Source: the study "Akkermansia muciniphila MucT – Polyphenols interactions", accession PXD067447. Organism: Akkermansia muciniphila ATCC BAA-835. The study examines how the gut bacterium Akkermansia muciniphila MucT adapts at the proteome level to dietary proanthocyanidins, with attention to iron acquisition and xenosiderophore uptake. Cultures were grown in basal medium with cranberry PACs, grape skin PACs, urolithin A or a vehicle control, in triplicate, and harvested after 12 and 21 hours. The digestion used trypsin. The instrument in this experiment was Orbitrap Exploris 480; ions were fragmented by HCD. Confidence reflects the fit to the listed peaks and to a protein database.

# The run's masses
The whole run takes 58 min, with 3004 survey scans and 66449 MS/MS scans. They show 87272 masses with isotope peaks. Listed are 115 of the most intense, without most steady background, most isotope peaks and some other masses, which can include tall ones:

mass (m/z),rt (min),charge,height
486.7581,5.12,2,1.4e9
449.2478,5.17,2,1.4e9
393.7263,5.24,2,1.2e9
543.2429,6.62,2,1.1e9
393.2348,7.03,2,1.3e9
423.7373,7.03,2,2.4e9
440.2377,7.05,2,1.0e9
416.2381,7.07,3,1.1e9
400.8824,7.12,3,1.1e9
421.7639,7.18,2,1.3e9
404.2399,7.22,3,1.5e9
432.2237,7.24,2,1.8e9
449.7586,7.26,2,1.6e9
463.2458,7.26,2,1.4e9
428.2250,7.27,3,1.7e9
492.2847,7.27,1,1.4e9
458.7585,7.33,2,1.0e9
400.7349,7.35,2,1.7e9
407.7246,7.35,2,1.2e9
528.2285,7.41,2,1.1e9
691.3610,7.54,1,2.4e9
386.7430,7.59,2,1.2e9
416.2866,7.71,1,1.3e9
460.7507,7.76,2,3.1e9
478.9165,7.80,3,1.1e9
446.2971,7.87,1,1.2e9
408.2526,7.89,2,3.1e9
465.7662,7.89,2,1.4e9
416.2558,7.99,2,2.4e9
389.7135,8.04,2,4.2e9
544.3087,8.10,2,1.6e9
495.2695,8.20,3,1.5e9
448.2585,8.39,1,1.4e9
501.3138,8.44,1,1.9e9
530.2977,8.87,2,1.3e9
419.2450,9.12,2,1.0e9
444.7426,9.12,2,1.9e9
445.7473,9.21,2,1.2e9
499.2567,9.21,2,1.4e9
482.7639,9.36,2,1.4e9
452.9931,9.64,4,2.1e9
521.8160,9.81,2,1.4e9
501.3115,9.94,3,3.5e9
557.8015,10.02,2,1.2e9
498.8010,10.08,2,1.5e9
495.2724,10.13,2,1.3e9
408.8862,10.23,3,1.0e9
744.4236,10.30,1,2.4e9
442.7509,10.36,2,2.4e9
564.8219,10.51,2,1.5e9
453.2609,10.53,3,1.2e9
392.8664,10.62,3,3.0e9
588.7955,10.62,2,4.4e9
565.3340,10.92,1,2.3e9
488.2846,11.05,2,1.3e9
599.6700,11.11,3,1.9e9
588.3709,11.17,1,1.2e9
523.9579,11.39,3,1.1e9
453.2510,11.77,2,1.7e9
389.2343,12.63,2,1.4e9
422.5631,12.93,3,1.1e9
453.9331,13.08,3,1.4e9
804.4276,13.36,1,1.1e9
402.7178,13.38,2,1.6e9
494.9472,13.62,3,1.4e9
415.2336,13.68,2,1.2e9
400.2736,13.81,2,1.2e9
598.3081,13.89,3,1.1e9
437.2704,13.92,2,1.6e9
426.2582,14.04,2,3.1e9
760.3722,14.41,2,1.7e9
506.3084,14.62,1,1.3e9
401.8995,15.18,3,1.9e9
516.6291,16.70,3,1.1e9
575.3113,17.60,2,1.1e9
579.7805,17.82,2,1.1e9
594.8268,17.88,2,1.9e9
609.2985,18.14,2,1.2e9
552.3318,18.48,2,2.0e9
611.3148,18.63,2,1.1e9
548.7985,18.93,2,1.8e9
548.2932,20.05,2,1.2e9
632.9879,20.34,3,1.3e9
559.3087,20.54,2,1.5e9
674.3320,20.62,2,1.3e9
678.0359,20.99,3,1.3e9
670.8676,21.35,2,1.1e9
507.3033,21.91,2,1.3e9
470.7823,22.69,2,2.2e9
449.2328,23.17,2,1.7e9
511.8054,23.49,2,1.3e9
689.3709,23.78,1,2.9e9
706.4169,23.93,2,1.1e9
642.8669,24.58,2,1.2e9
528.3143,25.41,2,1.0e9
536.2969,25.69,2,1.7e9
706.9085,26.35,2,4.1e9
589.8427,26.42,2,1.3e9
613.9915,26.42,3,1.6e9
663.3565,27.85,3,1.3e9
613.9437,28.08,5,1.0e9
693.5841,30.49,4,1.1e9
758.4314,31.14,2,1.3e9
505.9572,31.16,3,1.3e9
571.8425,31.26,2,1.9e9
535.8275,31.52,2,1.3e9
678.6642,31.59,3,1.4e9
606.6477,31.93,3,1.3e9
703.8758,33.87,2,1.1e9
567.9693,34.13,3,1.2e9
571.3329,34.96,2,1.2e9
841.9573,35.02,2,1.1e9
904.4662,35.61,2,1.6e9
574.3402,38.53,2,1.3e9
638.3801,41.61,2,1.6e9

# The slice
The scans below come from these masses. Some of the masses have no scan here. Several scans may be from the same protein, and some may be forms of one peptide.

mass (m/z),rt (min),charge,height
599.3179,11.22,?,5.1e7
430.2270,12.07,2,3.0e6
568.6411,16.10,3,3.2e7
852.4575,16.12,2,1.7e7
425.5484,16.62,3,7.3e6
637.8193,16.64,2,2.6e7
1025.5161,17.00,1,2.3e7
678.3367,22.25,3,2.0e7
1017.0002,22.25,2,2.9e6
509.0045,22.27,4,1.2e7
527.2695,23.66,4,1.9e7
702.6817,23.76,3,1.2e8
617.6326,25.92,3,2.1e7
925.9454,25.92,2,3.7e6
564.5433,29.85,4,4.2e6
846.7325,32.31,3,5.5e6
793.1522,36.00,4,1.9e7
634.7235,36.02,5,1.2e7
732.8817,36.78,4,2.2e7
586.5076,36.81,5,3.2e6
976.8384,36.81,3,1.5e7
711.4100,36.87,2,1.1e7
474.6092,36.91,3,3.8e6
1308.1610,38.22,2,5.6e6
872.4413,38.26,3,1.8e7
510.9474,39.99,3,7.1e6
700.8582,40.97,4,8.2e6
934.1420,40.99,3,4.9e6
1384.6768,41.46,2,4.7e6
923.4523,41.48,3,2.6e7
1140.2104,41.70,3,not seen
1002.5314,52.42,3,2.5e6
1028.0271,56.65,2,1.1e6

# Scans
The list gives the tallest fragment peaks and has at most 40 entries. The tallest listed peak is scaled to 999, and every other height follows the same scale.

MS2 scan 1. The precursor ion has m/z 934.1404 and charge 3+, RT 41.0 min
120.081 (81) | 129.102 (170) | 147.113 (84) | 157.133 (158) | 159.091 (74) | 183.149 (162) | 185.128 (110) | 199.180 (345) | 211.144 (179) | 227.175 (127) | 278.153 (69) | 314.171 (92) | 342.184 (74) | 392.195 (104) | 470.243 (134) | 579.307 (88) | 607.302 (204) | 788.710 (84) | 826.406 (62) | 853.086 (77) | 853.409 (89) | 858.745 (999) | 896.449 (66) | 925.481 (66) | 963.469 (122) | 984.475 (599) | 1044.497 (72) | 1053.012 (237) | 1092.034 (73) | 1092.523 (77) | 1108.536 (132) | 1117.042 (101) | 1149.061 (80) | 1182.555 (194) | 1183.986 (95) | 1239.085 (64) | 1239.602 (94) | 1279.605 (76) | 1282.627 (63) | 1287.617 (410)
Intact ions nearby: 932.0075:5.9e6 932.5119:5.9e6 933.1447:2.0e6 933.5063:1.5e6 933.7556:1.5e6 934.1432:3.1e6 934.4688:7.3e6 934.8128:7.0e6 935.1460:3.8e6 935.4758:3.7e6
Annotation: 858.745 = y22^3+ | 984.475 = y17^2+ | 1287.617 = y22^2+ | 199.180 = a2 | 1053.012 = y18^2+ | 607.302 = internal-PLMQH | 1182.555 = y20^2+ | 211.144 = internal-LP | 129.102 = y1-H2O | 183.149 = internal-LP-CO | 157.133 = internal-AL-CO | 470.243 = internal-PLMQ | 227.175 = b2 | 185.128 = internal-AL | 392.195 = y3 | 1117.042 = y19^2+ | 147.113 = y1 | 120.081 = Imm-F | 342.184 = internal-PLM | 159.091 = Imm-W | 1044.497 = y18-NH3^2+ | 278.153 = y2 | 925.481 = b16-H2O^2+ | 896.449 = y23^3+ | 1239.085 = y21^2+
Putative peptide: LLPLMQHPALDRGDFYGLNWANMK (strong)

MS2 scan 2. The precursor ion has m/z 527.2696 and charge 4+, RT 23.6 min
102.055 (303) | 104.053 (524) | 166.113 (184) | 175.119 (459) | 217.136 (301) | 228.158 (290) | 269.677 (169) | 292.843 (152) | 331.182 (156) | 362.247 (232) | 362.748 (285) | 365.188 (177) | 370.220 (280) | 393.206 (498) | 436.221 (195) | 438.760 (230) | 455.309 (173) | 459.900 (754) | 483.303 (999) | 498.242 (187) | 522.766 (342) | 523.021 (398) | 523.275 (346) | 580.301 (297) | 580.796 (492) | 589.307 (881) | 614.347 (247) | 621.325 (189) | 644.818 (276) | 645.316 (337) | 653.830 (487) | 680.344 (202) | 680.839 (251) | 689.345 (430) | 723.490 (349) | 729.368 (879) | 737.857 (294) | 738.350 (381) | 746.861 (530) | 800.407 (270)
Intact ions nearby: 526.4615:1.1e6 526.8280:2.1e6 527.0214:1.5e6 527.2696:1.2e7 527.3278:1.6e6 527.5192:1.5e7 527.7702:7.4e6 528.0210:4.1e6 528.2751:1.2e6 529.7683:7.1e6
Annotation: 483.303 = b4 | 589.307 = y9^2+ | 729.368 = b6 | 459.900 = y11^3+ | 746.861 = y12^2+ | 104.053 = Imm-M | 393.206 = y9^3+ | 580.796 = y9-NH3^2+ | 653.830 = y10^2+ | 175.119 = y1 | 689.345 = y11^2+ | 523.021 = precursor-H2O^4+ M+1 | 738.350 = y12-NH3^2+ | 523.275 = precursor-H2O^4+ M+2 | 522.766 = precursor-H2O^4+ | 645.316 = y10-NH3^2+ | 102.055 = Imm-E | 580.301 = y9-H2O^2+ | 737.857 = y12-H2O^2+ | 370.220 = b3 | 644.818 = y10-H2O^2+ | 800.407 = b7 | 680.839 = y11-NH3^2+ | 614.347 = b5 | 438.760 = y6^2+ | 680.344 = y11-H2O^2+ | 436.221 = y10^3+ | 498.242 = y12^3+ | 166.113 = y2^2+ | 365.188 = b6^2+ | 455.309 = a4 | 331.182 = y7^3+ | 292.843 = y6^3+
Putative peptide: VRNLMDAEGEDRIFERR (very strong)

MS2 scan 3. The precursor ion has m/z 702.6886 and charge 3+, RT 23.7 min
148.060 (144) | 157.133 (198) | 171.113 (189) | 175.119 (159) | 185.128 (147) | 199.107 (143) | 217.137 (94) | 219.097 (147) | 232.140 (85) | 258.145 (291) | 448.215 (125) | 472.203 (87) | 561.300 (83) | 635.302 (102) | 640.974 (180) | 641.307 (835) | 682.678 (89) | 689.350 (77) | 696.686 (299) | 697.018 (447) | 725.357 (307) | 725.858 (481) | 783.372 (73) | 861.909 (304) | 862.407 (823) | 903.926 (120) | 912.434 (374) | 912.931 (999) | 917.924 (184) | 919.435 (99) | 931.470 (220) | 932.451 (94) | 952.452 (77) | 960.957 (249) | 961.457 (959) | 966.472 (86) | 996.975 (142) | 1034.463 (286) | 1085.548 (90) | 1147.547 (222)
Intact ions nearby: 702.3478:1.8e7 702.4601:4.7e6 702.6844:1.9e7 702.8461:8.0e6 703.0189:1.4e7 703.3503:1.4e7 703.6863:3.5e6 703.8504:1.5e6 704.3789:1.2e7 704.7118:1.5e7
Annotation: 912.931 = y16^2+ M+1 | 961.457 = y17^2+ M+1 | 641.307 = y17^3+ M+1 | 862.407 = y15^2+ M+1 | 725.858 = y12^2+ M+1 | 912.434 = y16^2+ | 725.357 = y12^2+ | 861.909 = y15^2+ | 960.957 = y17^2+ | 157.133 = a2 | 640.974 = y17^3+ | 175.119 = y1 | 185.128 = b2 | 448.215 = y4 | 932.451 = y8 | 472.203 = internal-PTGTD | 232.140 = y2 | 561.300 = y5 | 952.452 = y17-NH3^2+
Putative peptide: IAPTGTDVRFDENQISEGR isolated at M+1 (strong)

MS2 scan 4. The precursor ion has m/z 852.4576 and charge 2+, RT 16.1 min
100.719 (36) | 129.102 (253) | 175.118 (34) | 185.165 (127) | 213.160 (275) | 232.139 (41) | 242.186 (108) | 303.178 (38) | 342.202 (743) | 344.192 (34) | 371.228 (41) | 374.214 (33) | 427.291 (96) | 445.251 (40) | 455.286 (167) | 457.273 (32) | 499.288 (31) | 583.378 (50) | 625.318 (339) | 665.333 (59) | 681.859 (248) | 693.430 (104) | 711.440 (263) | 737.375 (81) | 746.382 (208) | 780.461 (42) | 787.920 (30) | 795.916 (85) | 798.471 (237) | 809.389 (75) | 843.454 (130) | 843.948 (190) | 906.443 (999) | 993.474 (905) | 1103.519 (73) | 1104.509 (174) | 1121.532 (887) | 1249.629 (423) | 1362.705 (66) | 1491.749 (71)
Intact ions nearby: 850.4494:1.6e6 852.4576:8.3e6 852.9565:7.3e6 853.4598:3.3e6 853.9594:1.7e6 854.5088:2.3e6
Annotation: 906.443 = y10 | 993.474 = y11 | 1121.532 = y12 | 342.202 = b3 | 1249.629 = y13 | 625.318 = y13^2+ | 213.160 = b2 | 711.440 = b6 | 681.859 = y14^2+ | 798.471 = b7 | 746.382 = y15^2+ | 843.948 = precursor-NH3^2+ | 1104.509 = y12-NH3 | 455.286 = b4 | 843.454 = precursor-H2O^2+ | 185.165 = a2 | 242.186 = internal-IK | 693.430 = b6-H2O | 427.291 = a4 | 795.916 = y16^2+ | 737.375 = y15-H2O^2+ | 809.389 = y9 | 1103.519 = y12-H2O | 1491.749 = y15 | 1362.705 = y14 | 665.333 = y7 | 583.378 = b5 | 780.461 = b7-H2O | 371.228 = internal-EIK | 232.139 = y2 | 445.251 = y5 | 303.178 = y3 | 344.192 = internal-KQS | 175.118 = y1 | 374.214 = y4 | 457.273 = internal-IKQS | 499.288 = internal-EIKQ
Putative peptide: IVEIKQSPGSGYAAAGR (very strong)

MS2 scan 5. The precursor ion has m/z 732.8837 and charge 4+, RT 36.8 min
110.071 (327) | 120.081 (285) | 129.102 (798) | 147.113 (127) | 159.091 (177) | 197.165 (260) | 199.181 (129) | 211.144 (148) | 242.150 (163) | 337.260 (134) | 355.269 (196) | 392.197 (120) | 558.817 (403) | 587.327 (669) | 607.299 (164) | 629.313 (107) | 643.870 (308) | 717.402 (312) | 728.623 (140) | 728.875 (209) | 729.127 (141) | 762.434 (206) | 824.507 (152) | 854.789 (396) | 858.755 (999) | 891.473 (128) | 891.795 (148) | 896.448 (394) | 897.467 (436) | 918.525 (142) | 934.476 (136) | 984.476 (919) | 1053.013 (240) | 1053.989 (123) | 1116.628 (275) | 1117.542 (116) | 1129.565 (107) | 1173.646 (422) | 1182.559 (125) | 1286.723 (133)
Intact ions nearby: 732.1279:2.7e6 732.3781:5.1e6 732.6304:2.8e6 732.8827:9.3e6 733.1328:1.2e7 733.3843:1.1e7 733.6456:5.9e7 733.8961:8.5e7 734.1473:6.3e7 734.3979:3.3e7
Compared with scan 1, the neutral mass is about 128.11 Da heavier. Recurring here: that scan's y1, y3, y17^2+, y18^2+, y20^2+, y22^3+ and y23^3+.
Annotation: 858.755 = y22^3+ | 984.476 = y17^2+ | 129.102 = y1-H2O | 896.448 = y23^3+ | 110.071 = Imm-H | 120.081 = Imm-F | 1053.013 = y18^2+ | 728.875 = precursor-NH3^4+ M+1 | 355.269 = b3 | 159.091 = Imm-W | 607.299 = internal-PLMQH | 824.507 = b7 | 729.127 = precursor-NH3^4+ M+2 | 728.623 = precursor-NH3^4+ | 337.260 = b3-H2O | 147.113 = y1 | 1182.559 = y20^2+ | 392.197 = y3
Putative peptide: KLLPLMQHPALDRGDFYGLNWANMK (strong)
Likely also present: AGLQDENRPIGSFLFLGPTGVGKTELSK, 4+, precursor 733.65. Ions: 242.150 = b3 | 762.434 = y7 | 918.525 = y9 | 1116.628 = y11 | 1173.646 = y12

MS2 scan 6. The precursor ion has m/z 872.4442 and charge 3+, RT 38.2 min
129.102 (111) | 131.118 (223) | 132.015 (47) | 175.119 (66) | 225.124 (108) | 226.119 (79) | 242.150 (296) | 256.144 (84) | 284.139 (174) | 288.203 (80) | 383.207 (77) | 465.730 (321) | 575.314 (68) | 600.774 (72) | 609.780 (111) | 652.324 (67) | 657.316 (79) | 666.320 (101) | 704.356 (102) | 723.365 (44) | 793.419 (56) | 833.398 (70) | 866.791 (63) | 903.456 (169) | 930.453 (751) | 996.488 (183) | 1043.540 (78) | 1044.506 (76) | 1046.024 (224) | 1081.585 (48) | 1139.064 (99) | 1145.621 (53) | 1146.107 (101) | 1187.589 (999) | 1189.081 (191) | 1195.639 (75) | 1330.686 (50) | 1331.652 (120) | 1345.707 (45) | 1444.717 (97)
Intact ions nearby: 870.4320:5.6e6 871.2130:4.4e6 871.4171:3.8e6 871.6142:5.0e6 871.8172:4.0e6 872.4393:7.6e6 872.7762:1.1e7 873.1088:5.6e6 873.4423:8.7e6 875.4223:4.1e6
Annotation: 1187.589 = y21^2+ | 930.453 = y8 | 465.730 = y8^2+ | 242.150 = b2 | 1046.024 = y19^2+ | 996.488 = y18^2+ | 284.139 = internal-PW | 903.456 = y16^2+ | 225.124 = b2-NH3 | 704.356 = y6 | 1139.064 = y20^2+ | 256.144 = internal-PW-CO | 288.203 = y2 | 226.119 = internal-QP | 1043.540 = y9 | 383.207 = internal-PWV | 833.398 = y7 | 575.314 = y5 | 175.119 = y1 | 1330.686 = y12 | 723.365 = y13^2+
Putative peptide: LQPWVADGRFDSSLLPEESAELR (very strong)

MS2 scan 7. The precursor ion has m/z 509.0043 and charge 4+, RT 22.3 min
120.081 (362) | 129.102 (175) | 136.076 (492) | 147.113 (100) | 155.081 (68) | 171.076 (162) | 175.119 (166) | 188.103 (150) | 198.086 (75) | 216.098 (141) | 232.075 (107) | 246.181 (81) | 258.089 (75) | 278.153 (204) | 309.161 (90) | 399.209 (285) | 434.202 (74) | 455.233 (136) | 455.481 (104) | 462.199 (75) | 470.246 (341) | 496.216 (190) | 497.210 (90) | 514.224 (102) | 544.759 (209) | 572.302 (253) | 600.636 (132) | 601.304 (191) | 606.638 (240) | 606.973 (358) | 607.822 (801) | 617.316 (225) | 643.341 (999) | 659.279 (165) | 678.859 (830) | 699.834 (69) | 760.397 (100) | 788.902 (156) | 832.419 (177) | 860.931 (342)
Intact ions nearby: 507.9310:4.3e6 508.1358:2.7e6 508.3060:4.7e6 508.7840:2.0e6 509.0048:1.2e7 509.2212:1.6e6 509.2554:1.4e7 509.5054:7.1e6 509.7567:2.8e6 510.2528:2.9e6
Annotation: 643.341 = y12^2+ | 678.859 = y13^2+ | 607.822 = y11^2+ | 136.076 = Imm-Y | 120.081 = Imm-F | 606.973 = y18^3+ M+1 | 860.931 = y17^2+ | 470.246 = y4 | 399.209 = y3 | 572.302 = y10^2+ | 606.638 = y18^3+ | 617.316 = y5 | 496.216 = b6-H2O | 832.419 = y16^2+ | 175.119 = y1 | 659.279 = b7-H2O | 788.902 = y15^2+ | 188.103 = a2 | 216.098 = b2 | 455.233 = y18^4+ | 455.481 = y18^4+ M+1 | 514.224 = b6 | 760.397 = y14^2+ | 309.161 = y5^2+ | 462.199 = internal-PGSGY | 198.086 = b2-H2O | 699.834 = b15-H2O^2+ | 155.081 = internal-PG
Putative peptide: QSPGSGYAAAGRAEIFASHR (very strong)

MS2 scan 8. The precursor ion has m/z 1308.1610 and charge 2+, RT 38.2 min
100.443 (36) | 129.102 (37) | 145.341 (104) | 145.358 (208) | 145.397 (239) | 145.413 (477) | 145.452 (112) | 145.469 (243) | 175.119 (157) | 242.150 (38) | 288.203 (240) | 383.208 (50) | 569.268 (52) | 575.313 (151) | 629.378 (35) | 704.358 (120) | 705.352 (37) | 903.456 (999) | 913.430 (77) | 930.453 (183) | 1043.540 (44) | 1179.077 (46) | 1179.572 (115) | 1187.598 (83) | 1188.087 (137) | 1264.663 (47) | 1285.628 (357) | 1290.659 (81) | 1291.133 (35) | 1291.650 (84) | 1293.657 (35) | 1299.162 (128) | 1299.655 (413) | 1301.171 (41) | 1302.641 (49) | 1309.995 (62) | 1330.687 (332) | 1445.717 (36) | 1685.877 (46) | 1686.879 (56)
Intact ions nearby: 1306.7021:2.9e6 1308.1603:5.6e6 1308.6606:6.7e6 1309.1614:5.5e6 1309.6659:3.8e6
Same neutral mass as scan 6, at another charge and at about the same time. The peaks in common include that scan's y2, y5, y6, y8, y9, y12, y16^2+ and y21^2+.
Annotation: 903.456 = y16^2+ | 1299.655 = precursor-NH3^2+ | 1285.628 = b11 | 1330.687 = y12 | 288.203 = y2 | 930.453 = y8 | 175.119 = y1 | 575.313 = y5 | 1299.162 = precursor-H2O^2+ | 704.358 = y6 | 1179.572 = y21-NH3^2+ M+1 | 1187.598 = y21^2+ | 913.430 = y8-NH3 | 1686.879 = b15 M+1 | 569.268 = internal-PWVAD | 383.208 = internal-PWV | 1685.877 = b15 | 1179.077 = y21-NH3^2+ | 1043.540 = y9 | 242.150 = b2 | 1445.717 = y13
Putative peptide: LQPWVADGRFDSSLLPEESAELR (strong)

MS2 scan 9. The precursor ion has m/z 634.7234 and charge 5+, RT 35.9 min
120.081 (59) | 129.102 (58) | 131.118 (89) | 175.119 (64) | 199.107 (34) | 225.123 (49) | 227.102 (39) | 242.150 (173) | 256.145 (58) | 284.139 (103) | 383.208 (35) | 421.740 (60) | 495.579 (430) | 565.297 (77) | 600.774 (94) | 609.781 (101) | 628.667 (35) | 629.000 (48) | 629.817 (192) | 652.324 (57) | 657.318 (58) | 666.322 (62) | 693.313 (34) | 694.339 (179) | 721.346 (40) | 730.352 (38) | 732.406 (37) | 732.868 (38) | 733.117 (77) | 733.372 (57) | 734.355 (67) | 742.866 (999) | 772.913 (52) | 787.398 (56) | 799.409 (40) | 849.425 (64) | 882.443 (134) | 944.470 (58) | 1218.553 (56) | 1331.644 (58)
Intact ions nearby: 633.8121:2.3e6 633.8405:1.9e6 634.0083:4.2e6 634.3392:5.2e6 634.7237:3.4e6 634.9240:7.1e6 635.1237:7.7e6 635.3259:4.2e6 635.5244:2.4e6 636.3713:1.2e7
Compared with scan 6, this peptide measures about 554.27 Da heavier. The peaks in common include scan 6's b2 and y1. Shifted by that mass, divided by the ion's charge: scan 6's y8^2+ to 742.866 (y12^2+ here).
Annotation: 742.866 = y12^2+ | 495.579 = y12^3+ | 629.817 = y10^2+ | 694.339 = y11^2+ | 242.150 = b2 | 882.443 = y23^3+ | 284.139 = internal-PW | 565.297 = y9^2+ | 734.355 = y12-NH3^2+ | 175.119 = y1 | 849.425 = y22^3+ | 421.740 = y6^2+ | 120.081 = Imm-F | 944.470 = y24^3+ | 256.145 = internal-PW-CO | 787.398 = y20^3+ | 225.123 = b2-NH3 | 799.409 = y13^2+ | 721.346 = b13-H2O^2+ | 227.102 = internal-PE | 730.352 = b13^2+ | 383.208 = internal-PWV | 199.107 = internal-PE-CO
Putative peptide: LQPWVADGRFDSSLLPEESAELRNFHR (very strong)

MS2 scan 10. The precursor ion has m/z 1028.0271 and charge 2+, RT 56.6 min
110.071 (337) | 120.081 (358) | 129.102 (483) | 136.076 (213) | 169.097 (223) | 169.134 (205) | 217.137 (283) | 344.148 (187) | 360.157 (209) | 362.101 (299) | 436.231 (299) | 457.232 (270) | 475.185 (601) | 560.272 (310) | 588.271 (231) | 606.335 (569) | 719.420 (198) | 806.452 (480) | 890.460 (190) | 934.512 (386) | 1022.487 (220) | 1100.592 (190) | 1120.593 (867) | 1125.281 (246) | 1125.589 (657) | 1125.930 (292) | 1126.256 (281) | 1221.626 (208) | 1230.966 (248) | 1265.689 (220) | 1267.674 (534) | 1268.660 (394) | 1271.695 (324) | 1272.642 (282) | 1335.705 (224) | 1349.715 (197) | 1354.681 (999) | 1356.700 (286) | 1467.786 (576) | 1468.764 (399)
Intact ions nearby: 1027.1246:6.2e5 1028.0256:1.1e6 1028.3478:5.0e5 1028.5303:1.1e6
Annotation: 1354.681 = y12 | 1120.593 = y10 | 475.185 = b4 | 1467.786 = y13 | 606.335 = y6 | 1267.674 = y11 | 806.452 = y8 | 934.512 = y9 | 120.081 = Imm-F | 560.272 = a5 | 436.231 = y4 | 362.101 = internal-MDD | 217.137 = a2 | 457.232 = internal-DDIL | 588.271 = b5 | 360.157 = b3 | 719.420 = y7 | 344.148 = internal-DDI
Putative peptide: IMDDILSFWQSLGIGGFR (very strong)

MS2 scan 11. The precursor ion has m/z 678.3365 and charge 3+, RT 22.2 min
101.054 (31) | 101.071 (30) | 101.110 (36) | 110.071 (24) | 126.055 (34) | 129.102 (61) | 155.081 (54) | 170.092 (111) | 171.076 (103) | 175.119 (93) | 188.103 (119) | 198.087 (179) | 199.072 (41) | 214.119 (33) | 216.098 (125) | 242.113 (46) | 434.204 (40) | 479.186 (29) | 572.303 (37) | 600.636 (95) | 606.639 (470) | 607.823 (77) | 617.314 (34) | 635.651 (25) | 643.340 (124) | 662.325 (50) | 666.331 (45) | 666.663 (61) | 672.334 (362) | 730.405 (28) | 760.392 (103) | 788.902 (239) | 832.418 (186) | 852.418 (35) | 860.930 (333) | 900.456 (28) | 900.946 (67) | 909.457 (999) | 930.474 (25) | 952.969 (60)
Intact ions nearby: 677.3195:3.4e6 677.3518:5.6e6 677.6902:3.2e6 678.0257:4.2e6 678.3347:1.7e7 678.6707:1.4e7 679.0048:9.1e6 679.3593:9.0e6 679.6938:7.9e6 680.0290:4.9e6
Same neutral mass as scan 7, in a different charge state and at about the same time. The peaks in common include scan 7's y10^2+, y11^2+, y12^2+, y14^2+, y15^2+, y16^2+, y17^2+ and y18^3+.
Annotation: 909.457 = y18^2+ | 606.639 = y18^3+ | 672.334 = precursor-H2O^3+ | 860.930 = y17^2+ | 788.902 = y15^2+ | 832.418 = y16^2+ | 198.087 = b2-H2O | 216.098 = b2 | 643.340 = y12^2+ | 188.103 = a2 | 760.392 = y14^2+ | 175.119 = y1 | 607.823 = y11^2+ | 900.946 = y18-NH3^2+ | 952.969 = y19^2+ | 155.081 = internal-PG | 242.113 = internal-SPG | 199.072 = b2-NH3 | 572.303 = y10^2+ | 852.418 = b18-H2O^2+ | 617.314 = y5 | 214.119 = internal-AAA | 101.071 = a1 | 900.456 = y18-H2O^2+ | 730.405 = y6 | 635.651 = y19^3+ | 930.474 = y8 | 110.071 = Imm-H
Putative peptide: QSPGSGYAAAGRAEIFASHR (very strong)

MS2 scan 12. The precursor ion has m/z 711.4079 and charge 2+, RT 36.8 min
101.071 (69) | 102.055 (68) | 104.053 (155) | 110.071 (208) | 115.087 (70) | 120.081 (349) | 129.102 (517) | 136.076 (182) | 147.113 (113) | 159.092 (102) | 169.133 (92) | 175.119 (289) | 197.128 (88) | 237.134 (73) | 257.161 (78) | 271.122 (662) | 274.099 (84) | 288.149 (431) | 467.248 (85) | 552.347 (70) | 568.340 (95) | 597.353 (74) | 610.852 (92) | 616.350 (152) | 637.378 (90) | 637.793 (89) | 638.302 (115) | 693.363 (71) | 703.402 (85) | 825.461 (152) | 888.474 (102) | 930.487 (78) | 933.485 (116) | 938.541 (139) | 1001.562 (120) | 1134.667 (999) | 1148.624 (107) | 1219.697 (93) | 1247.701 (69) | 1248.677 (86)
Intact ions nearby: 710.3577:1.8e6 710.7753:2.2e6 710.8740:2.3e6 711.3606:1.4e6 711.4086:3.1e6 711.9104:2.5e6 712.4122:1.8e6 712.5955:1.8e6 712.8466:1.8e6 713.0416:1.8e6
Annotation: 1134.667 = y9 | 271.122 = b2-NH3 | 288.149 = b2 | 120.081 = Imm-F | 175.119 = y1 | 136.076 = Imm-Y | 104.053 = Imm-M | 825.461 = y6 | 938.541 = y7 | 1001.562 = b8 | 1148.624 = b9 | 888.474 = b7 | 1219.697 = a10 | 169.133 = internal-PV-CO | 637.378 = y10-NH3^2+ | 197.128 = internal-PV | 467.248 = b4-NH3 | 257.161 = y2-NH3 | 597.353 = b5 | 1247.701 = b10 | 101.071 = Imm-Q
Putative peptide: MRPVIYQLFVR (very strong)

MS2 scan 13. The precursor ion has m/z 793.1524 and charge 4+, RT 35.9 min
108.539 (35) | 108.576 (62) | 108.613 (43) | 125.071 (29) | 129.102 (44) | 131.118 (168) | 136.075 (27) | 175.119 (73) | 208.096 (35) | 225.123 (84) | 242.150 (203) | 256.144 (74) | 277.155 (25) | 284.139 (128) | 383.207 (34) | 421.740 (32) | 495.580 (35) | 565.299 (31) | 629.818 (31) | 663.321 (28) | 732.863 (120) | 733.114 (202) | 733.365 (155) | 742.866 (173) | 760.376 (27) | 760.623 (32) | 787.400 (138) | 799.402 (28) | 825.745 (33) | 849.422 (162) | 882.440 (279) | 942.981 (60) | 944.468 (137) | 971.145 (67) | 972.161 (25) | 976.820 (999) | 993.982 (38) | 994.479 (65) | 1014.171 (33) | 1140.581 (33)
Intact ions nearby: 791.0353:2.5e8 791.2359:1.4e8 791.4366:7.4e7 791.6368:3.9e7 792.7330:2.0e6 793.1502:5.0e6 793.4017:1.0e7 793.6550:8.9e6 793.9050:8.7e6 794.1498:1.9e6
Same neutral mass as scan 9, at another charge and at about the same time. Recurring here: scan 9's y10^2+, y12^2+, y12^3+, y13^2+, y20^3+, y22^3+, y23^3+ and y24^3+.
Annotation: 976.820 = y25^3+ | 882.440 = y23^3+ | 242.150 = b2 | 733.114 = y25^4+ M+1 | 742.866 = y12^2+ | 849.422 = y22^3+ | 733.365 = y25^4+ M+2 | 787.400 = y20^3+ | 944.468 = y24^3+ | 284.139 = internal-PW | 732.863 = y25^4+ | 225.123 = b2-NH3 | 256.144 = internal-PW-CO | 175.119 = y1 | 942.981 = y16^2+ | 495.580 = y12^3+ | 383.207 = internal-PWV | 825.745 = y21^3+ | 421.740 = y6^2+ | 565.299 = y9^2+ | 629.818 = y10^2+ | 799.402 = y13^2+
Putative peptide: LQPWVADGRFDSSLLPEESAELRNFHR (very strong)

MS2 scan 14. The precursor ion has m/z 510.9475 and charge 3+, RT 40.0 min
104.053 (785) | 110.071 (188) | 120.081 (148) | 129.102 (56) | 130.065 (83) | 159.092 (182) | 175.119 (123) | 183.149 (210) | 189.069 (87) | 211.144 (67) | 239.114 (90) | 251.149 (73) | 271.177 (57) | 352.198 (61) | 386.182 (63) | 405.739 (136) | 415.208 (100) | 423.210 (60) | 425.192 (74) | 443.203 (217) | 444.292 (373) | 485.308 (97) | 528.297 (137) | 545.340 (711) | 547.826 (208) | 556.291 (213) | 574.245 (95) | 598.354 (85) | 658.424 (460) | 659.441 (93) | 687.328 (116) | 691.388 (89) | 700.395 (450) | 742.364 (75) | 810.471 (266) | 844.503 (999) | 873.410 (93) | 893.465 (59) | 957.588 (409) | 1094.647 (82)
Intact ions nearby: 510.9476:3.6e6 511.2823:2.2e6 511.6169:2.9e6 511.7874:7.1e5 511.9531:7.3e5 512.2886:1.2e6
Annotation: 844.503 = y7 | 104.053 = Imm-M | 545.340 = y5 | 658.424 = y6 | 700.395 = y12^2+ | 957.588 = y8 | 444.292 = y4 | 443.203 = internal-GFTH | 547.826 = y9^2+ | 110.071 = Imm-H | 159.092 = Imm-W | 120.081 = Imm-F | 175.119 = y1 | 687.328 = b6 | 574.245 = b5 | 873.410 = b7 | 239.114 = internal-TH | 691.388 = y12-H2O^2+ | 189.069 = b2 | 598.354 = y10^2+ | 1094.647 = y9 | 251.149 = internal-HI | 386.182 = internal-FTH | 352.198 = internal-THI | 271.177 = y2-NH3
Putative peptide: MGFTHIWLTGVLR (very strong)

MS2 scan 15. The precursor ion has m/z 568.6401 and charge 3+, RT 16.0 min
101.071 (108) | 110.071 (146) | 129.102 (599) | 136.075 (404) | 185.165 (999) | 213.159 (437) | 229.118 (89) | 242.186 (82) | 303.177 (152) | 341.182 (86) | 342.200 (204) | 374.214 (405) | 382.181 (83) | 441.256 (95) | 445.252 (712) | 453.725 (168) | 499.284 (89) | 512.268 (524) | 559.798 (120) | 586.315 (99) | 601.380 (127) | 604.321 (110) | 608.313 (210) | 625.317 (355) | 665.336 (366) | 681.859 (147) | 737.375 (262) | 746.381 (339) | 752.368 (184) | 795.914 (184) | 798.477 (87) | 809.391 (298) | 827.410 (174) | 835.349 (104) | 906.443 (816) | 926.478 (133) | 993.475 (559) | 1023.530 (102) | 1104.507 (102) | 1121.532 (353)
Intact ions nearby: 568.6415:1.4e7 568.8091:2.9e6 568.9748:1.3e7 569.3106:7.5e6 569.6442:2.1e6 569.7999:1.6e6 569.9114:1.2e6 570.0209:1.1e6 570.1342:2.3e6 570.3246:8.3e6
The same neutral mass as scan 4, at another charge and at about the same time. Shared peaks include that scan's y9, y10, y11, y12, y13^2+, y14^2+, y15^2+ and y16^2+.
Annotation: 185.165 = a2 | 906.443 = y10 | 445.252 = y5 | 993.475 = y11 | 213.159 = b2 | 374.214 = y4 | 136.075 = Imm-Y | 665.336 = y7 | 625.317 = y13^2+ | 1121.532 = y12 | 746.381 = y15^2+ | 809.391 = y9 | 737.375 = y15-H2O^2+ | 608.313 = y6 | 342.200 = b3 | 752.368 = y8 | 795.914 = y16^2+ | 453.725 = y10^2+ | 303.177 = y3 | 681.859 = y14^2+ | 101.071 = Imm-Q | 1104.507 = y12-NH3 | 229.118 = internal-VE | 499.284 = internal-EIKQ | 798.477 = b7 | 242.186 = internal-IK
Putative peptide: IVEIKQSPGSGYAAAGR (very strong)

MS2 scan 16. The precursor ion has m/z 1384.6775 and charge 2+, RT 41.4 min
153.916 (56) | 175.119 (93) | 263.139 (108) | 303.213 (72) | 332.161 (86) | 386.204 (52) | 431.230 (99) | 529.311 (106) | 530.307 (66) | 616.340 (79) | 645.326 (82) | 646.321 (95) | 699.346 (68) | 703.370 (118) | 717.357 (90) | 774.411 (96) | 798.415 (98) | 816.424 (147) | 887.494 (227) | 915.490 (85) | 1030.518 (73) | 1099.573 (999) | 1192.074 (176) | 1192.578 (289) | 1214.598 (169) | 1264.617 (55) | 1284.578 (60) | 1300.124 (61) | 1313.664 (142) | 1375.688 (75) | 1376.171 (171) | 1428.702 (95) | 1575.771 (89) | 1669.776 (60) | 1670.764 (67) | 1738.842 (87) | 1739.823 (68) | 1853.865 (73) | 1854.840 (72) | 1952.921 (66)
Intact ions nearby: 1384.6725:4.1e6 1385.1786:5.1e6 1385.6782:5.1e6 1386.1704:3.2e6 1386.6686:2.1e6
Annotation: 1099.573 = y10 | 1192.578 = y21^2+ M+1 | 887.494 = y8 | 1192.074 = y21^2+ | 1376.171 = precursor-NH3^2+ | 1214.598 = y11 | 816.424 = b9 | 1313.664 = y12 | 703.370 = y6 | 529.311 = y4 | 431.230 = internal-PYAV | 798.415 = b9-H2O | 774.411 = y7 | 646.321 = b7 | 1428.702 = y13 | 175.119 = y1 | 717.357 = b8 | 1575.771 = y14 | 1738.842 = y15 | 332.161 = internal-PYA | 915.490 = b10 | 645.326 = internal-PYAVVD | 616.340 = y5 | 1853.865 = y16 | 1030.518 = b11 | 303.213 = y2 | 699.346 = b8-H2O | 1952.921 = y17 | 1669.776 = b16 | 386.204 = b5
Putative peptide: GLAGSPYAVVDYFDVDPDLASSPEKR (very strong)

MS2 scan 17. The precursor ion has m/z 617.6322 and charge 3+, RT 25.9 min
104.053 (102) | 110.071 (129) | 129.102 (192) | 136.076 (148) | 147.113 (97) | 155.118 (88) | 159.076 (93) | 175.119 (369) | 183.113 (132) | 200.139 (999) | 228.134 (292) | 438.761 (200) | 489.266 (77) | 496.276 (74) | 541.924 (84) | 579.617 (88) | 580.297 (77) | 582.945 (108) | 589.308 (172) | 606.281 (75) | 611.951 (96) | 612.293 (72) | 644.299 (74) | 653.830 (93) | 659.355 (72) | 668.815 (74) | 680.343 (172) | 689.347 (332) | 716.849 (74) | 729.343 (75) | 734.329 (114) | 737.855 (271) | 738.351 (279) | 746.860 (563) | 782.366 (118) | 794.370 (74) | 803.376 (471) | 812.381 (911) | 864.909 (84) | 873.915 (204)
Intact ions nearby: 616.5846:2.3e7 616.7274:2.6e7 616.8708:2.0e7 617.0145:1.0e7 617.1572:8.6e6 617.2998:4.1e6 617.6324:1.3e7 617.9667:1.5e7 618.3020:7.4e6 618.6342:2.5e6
Relative to scan 2, this peptide measures about 255.17 Da lighter. Shared peaks include that scan's y1, y6^2+, y9^2+, y10^2+, y11^2+ and y12^2+. Moved by the same mass: that scan's b4 to 228.134 (b2 here).
Annotation: 200.139 = a2 | 812.381 = y13^2+ | 746.860 = y12^2+ | 803.376 = y13-H2O^2+ | 175.119 = y1 | 689.347 = y11^2+ | 228.134 = b2 | 738.351 = y12-NH3^2+ | 737.855 = y12-H2O^2+ | 438.761 = y6^2+ | 680.343 = y11-H2O^2+ | 589.308 = y9^2+ | 104.053 = Imm-M | 611.951 = precursor-NH3^3+ | 653.830 = y10^2+ | 579.617 = y14^3+ | 541.924 = y13^3+ | 580.297 = y9-H2O^2+ | 496.276 = y7^2+
Putative peptide: NLMDAEGEDRIFERR (very strong)

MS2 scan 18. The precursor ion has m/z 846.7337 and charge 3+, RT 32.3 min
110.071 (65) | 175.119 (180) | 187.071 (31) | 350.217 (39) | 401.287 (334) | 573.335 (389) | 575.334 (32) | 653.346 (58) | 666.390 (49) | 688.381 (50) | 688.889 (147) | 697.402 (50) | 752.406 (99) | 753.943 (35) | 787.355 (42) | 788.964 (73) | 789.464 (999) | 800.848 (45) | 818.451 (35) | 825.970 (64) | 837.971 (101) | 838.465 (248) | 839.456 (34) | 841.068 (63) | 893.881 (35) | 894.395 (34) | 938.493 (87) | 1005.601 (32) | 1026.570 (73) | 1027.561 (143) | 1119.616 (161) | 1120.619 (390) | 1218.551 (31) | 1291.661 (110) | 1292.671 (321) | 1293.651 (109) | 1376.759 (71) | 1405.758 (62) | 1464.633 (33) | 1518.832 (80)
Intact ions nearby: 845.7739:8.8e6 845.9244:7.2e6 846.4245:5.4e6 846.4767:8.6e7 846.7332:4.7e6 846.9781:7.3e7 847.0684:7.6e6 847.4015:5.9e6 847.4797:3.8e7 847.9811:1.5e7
Annotation: 175.119 = y1 | 752.406 = y6 | 938.493 = y7 | 110.071 = Imm-H | 841.068 = precursor-NH3^3+ | 653.346 = y5 | 800.848 = b15^2+ | 893.881 = b16^2+ | 1218.551 = b11
Putative peptide: NTTFGREPAEDTSGHWVYAMLR (weak)
Likely also present: DALPLRPLQDGDLIR, 2+, precursor 846.48. Ions: 187.071 = b2 | 401.287 = y3 | 573.335 = y5 | 666.390 = b6 | 1119.616 = b10 | 1291.661 = b12

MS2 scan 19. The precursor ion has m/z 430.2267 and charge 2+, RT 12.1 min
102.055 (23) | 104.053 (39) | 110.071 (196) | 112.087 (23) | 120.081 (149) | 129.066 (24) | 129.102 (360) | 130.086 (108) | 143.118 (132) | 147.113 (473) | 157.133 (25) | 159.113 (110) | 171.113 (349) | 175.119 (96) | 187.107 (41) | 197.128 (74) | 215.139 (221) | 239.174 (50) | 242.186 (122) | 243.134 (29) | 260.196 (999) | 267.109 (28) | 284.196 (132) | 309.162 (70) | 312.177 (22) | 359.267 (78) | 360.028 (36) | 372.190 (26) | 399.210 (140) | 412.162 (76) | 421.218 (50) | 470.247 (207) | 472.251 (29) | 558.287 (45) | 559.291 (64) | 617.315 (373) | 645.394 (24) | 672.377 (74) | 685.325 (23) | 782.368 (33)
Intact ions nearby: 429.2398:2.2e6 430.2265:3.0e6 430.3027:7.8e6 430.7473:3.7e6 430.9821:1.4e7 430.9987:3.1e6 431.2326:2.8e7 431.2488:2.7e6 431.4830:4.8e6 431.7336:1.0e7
Compared with scan 7, the neutral mass is about 1173.55 Da lighter. Shared peaks include scan 7's y1, y3, y4, y5 and y5^2+.
Annotation: 617.315 = y5 | 215.139 = a2 | 470.247 = y4 | 110.071 = Imm-H | 120.081 = Imm-F | 399.210 = y3 | 175.119 = y1 | 309.162 = y5^2+ | 421.218 = precursor-H2O^2+ | 243.134 = b2 | 372.190 = b3-H2O | 685.325 = b6 | 112.087 = Imm-R-NH3 | 102.055 = a1 | 312.177 = y2
Putative peptide: EIFASHR (very strong)

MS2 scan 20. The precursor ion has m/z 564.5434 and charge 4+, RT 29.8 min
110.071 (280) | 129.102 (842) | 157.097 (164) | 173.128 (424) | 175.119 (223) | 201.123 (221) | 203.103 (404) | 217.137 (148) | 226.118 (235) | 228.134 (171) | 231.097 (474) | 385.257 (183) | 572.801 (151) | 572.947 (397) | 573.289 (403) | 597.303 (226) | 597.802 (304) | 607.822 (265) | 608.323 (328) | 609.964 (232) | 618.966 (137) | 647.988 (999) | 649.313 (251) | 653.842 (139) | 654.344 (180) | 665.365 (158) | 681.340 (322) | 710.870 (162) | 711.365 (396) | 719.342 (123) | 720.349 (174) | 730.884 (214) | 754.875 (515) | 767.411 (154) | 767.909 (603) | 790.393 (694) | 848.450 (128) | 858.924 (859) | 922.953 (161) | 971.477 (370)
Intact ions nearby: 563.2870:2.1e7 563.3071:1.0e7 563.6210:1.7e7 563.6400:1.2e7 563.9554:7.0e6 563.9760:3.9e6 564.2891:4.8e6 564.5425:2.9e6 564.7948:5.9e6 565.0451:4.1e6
Annotation: 647.988 = y16^3+ | 858.924 = y14^2+ | 790.393 = y13^2+ | 754.875 = y12^2+ | 173.128 = a2 | 572.947 = y14^3+ | 971.477 = y16^2+ | 681.340 = y11^2+ | 110.071 = Imm-H | 226.118 = internal-PQ | 175.119 = y1 | 201.123 = b2 | 922.953 = y15^2+
Putative peptide: ISIPQHAFGWC(pam)GIQTDRVR (very weak)

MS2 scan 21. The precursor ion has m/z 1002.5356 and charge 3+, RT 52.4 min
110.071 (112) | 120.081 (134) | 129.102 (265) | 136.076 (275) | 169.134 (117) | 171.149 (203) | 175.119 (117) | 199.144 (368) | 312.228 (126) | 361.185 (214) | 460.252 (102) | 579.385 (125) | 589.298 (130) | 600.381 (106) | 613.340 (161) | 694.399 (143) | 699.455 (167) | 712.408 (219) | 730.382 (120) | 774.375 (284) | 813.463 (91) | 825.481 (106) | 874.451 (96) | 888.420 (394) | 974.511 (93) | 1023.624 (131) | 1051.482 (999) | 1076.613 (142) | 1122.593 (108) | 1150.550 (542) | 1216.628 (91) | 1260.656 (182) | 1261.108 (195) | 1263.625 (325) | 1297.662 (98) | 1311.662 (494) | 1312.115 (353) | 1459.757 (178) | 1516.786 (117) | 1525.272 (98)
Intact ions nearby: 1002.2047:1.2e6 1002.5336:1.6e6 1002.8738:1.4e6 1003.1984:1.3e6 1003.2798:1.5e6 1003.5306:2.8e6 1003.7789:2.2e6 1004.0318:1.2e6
Annotation: 1051.482 = y9 | 1150.550 = y10 | 888.420 = y8 | 199.144 = b2 | 1263.625 = y11 | 774.375 = y7 | 136.076 = Imm-Y | 361.185 = y3 | 171.149 = a2 | 1459.757 = y13 | 613.340 = internal-PAVMTL | 1023.624 = b10 | 589.298 = y5 | 312.228 = b3 | 579.385 = b6 | 730.382 = y13^2+ | 175.119 = y1 | 1516.786 = y14 | 460.252 = y4
Putative peptide: VVLPAVMTLVYASGSGPVLVYNGQEVGER isolated at M+1 (very strong)

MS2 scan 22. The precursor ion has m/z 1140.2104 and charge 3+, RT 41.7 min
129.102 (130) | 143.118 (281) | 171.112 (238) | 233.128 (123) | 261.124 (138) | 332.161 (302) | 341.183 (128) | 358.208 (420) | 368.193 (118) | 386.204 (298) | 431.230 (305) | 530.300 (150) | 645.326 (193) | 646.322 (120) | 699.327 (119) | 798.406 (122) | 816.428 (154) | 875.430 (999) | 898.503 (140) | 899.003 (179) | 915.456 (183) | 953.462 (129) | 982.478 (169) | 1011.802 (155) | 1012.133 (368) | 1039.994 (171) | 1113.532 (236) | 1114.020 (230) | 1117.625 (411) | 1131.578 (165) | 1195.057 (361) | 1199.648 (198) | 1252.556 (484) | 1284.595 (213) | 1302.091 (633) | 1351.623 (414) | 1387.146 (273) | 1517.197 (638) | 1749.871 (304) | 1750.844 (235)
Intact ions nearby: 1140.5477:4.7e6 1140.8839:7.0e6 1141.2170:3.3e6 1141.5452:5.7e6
Against scan 16, the neutral mass is about 650.27 Da heavier. The peaks in common include that scan's b5, b7 and b9. Shifted by that mass, divided by the ion's charge: scan 16's y10 to 1749.871 (y15 here), y21^2+ to 1517.197 (y26^2+ here).
Annotation: 875.430 = y15^2+ | 1517.197 = y26^2+ | 1302.091 = y22^2+ | 1252.556 = y21^2+ | 358.208 = a5 | 1351.623 = y23^2+ | 1195.057 = y20^2+ | 431.230 = internal-PYAV | 1749.871 = y15 | 332.161 = internal-PYA | 386.204 = b5 | 143.118 = a2 | 1387.146 = y24^2+ | 171.112 = b2 | 1113.532 = y19^2+ | 645.326 = internal-PYAVVD | 1039.994 = y18^2+ | 982.478 = y17^2+ | 816.428 = b9 | 530.300 = internal-PYAVV | 261.124 = internal-PY | 129.102 = y1-H2O | 233.128 = internal-PY-CO | 798.406 = b9-H2O | 646.322 = b7 | 368.193 = b5-H2O
Putative peptide: GLAGSPYAVVDYFDVDPDLASSPEKRMDEFK (strong)

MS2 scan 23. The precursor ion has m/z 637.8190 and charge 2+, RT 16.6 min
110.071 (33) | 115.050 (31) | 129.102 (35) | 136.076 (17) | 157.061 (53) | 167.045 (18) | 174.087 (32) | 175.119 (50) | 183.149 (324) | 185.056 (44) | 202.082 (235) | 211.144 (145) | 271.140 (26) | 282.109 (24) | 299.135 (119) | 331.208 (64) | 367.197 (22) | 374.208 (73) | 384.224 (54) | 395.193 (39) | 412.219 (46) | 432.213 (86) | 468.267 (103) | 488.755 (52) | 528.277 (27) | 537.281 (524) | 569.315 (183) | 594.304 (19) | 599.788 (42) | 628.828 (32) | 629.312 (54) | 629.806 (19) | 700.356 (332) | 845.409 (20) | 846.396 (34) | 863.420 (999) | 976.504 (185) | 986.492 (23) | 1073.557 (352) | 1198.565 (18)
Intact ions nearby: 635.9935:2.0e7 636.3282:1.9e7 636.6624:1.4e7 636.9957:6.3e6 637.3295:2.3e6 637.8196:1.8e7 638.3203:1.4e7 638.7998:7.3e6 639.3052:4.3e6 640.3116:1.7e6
Annotation: 863.420 = y7 | 537.281 = y9^2+ | 1073.557 = y9 | 700.356 = y6 | 183.149 = internal-PI-CO | 202.082 = b2 | 976.504 = y8 | 569.315 = y5 | 211.144 = internal-PI | 299.135 = b3 | 468.267 = y4 | 432.213 = y7^2+ | 374.208 = internal-PIY | 331.208 = y3 | 384.224 = a4 | 488.755 = y8^2+ | 175.119 = y1 | 412.219 = b4 | 185.056 = b2-NH3 | 395.193 = b4-NH3 | 846.396 = y7-NH3 | 110.071 = Imm-H | 174.087 = a2 | 528.277 = y9-H2O^2+ | 271.140 = a3 | 282.109 = b3-NH3 | 845.409 = y7-H2O | 594.304 = y10^2+ | 136.076 = Imm-Y
Putative peptide: SNPIYMTHGVR (very strong)

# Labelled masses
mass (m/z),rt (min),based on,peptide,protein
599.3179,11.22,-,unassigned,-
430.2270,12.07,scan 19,EIFASHR,Oxaloacetate decarboxylase gamma chain (B2UM97)
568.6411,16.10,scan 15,IVEIKQSPGSGYAAAGR,Oxaloacetate decarboxylase gamma chain (B2UM97)
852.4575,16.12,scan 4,IVEIKQSPGSGYAAAGR,Oxaloacetate decarboxylase gamma chain (B2UM97)
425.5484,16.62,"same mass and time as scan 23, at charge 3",SNPIYMTHGVR,Glycosyl hydrolase family 13 catalytic domain-containing protein (A0AAX0WLH0)
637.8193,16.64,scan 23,SNPIYMTHGVR,Glycosyl hydrolase family 13 catalytic domain-containing protein (A0AAX0WLH0)
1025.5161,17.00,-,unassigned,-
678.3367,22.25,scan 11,QSPGSGYAAAGRAEIFASHR,Oxaloacetate decarboxylase gamma chain (B2UM97)
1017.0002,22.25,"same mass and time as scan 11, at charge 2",QSPGSGYAAAGRAEIFASHR,Oxaloacetate decarboxylase gamma chain (B2UM97)
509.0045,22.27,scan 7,QSPGSGYAAAGRAEIFASHR,Oxaloacetate decarboxylase gamma chain (B2UM97)
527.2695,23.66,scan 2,VRNLMDAEGEDRIFERR,Glycosyl hydrolase family 13 catalytic domain-containing protein (A0AAX0WLH0)
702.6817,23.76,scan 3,IAPTGTDVRFDENQISEGR isolated at M+1,valS
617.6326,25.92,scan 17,NLMDAEGEDRIFERR,Glycosyl hydrolase family 13 catalytic domain-containing protein (A0AAX0WLH0)
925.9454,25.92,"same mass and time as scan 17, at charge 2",NLMDAEGEDRIFERR,Glycosyl hydrolase family 13 catalytic domain-containing protein (A0AAX0WLH0)
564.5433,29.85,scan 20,ISIPQHAFGWC(pam)GIQTDRVR (only a guess),"Glycosyl hydrolase family 13 catalytic domain-containing protein (A0AAX0WLH0), if the peptide is right"
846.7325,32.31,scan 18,NTTFGREPAEDTSGHWVYAMLR (uncertain),"Glycosyl hydrolase family 13 catalytic domain-containing protein (A0AAX0WLH0), if the peptide is right"
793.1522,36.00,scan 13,LQPWVADGRFDSSLLPEESAELRNFHR,Glycosyl hydrolase family 13 catalytic domain-containing protein (A0AAX0WLH0)
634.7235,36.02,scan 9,LQPWVADGRFDSSLLPEESAELRNFHR,Glycosyl hydrolase family 13 catalytic domain-containing protein (A0AAX0WLH0)
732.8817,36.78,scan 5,KLLPLMQHPALDRGDFYGLNWANMK,Glycosyl hydrolase family 13 catalytic domain-containing protein (A0AAX0WLH0)
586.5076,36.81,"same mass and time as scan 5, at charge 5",KLLPLMQHPALDRGDFYGLNWANMK,Glycosyl hydrolase family 13 catalytic domain-containing protein (A0AAX0WLH0)
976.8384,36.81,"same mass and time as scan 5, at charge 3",KLLPLMQHPALDRGDFYGLNWANMK,Glycosyl hydrolase family 13 catalytic domain-containing protein (A0AAX0WLH0)
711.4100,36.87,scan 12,MRPVIYQLFVR,Glycosyl hydrolase family 13 catalytic domain-containing protein (A0AAX0WLH0)
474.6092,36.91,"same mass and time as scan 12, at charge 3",MRPVIYQLFVR,Glycosyl hydrolase family 13 catalytic domain-containing protein (A0AAX0WLH0)
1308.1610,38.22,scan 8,LQPWVADGRFDSSLLPEESAELR,Glycosyl hydrolase family 13 catalytic domain-containing protein (A0AAX0WLH0)
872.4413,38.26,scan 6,LQPWVADGRFDSSLLPEESAELR,Glycosyl hydrolase family 13 catalytic domain-containing protein (A0AAX0WLH0)
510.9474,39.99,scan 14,MGFTHIWLTGVLR,Glycosyl hydrolase family 13 catalytic domain-containing protein (A0AAX0WLH0)
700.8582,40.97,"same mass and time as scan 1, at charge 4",LLPLMQHPALDRGDFYGLNWANMK,Glycosyl hydrolase family 13 catalytic domain-containing protein (A0AAX0WLH0)
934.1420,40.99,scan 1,LLPLMQHPALDRGDFYGLNWANMK,Glycosyl hydrolase family 13 catalytic domain-containing protein (A0AAX0WLH0)
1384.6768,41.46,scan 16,GLAGSPYAVVDYFDVDPDLASSPEKR,Glycosyl hydrolase family 13 catalytic domain-containing protein (A0AAX0WLH0)
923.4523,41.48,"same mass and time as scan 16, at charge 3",GLAGSPYAVVDYFDVDPDLASSPEKR,Glycosyl hydrolase family 13 catalytic domain-containing protein (A0AAX0WLH0)
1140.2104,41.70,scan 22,GLAGSPYAVVDYFDVDPDLASSPEKRMDEFK,Glycosyl hydrolase family 13 catalytic domain-containing protein (A0AAX0WLH0)
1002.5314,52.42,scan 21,VVLPAVMTLVYASGSGPVLVYNGQEVGER isolated at M+1,Glycosyl hydrolase family 13 catalytic domain-containing protein (A0AAX0WLH0)
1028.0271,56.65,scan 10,IMDDILSFWQSLGIGGFR,Glycosyl hydrolase family 13 catalytic domain-containing protein (A0AAX0WLH0)

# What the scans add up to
- Scans 1, 2, 5, 6, 8, 9, 10, 12, 13, 14, 16, 17, 21, 22 and 23: 13 peptides of Glycosyl hydrolase family 13 catalytic domain-containing protein (CXT95_03585, A0AAX0WLH0). These scans cover residues 1-11, 48-60, 80-110, 245-262, 346-356, 378-406, 431-482 and 549-565 of its 589 residues. Scans 18 and 20 may belong here too.
- Scans 4, 7, 11, 15 and 19: 3 peptides of Oxaloacetate decarboxylase gamma chain (Amuc_0202, B2UM97). These scans cover residues 121-145 of its 150 residues.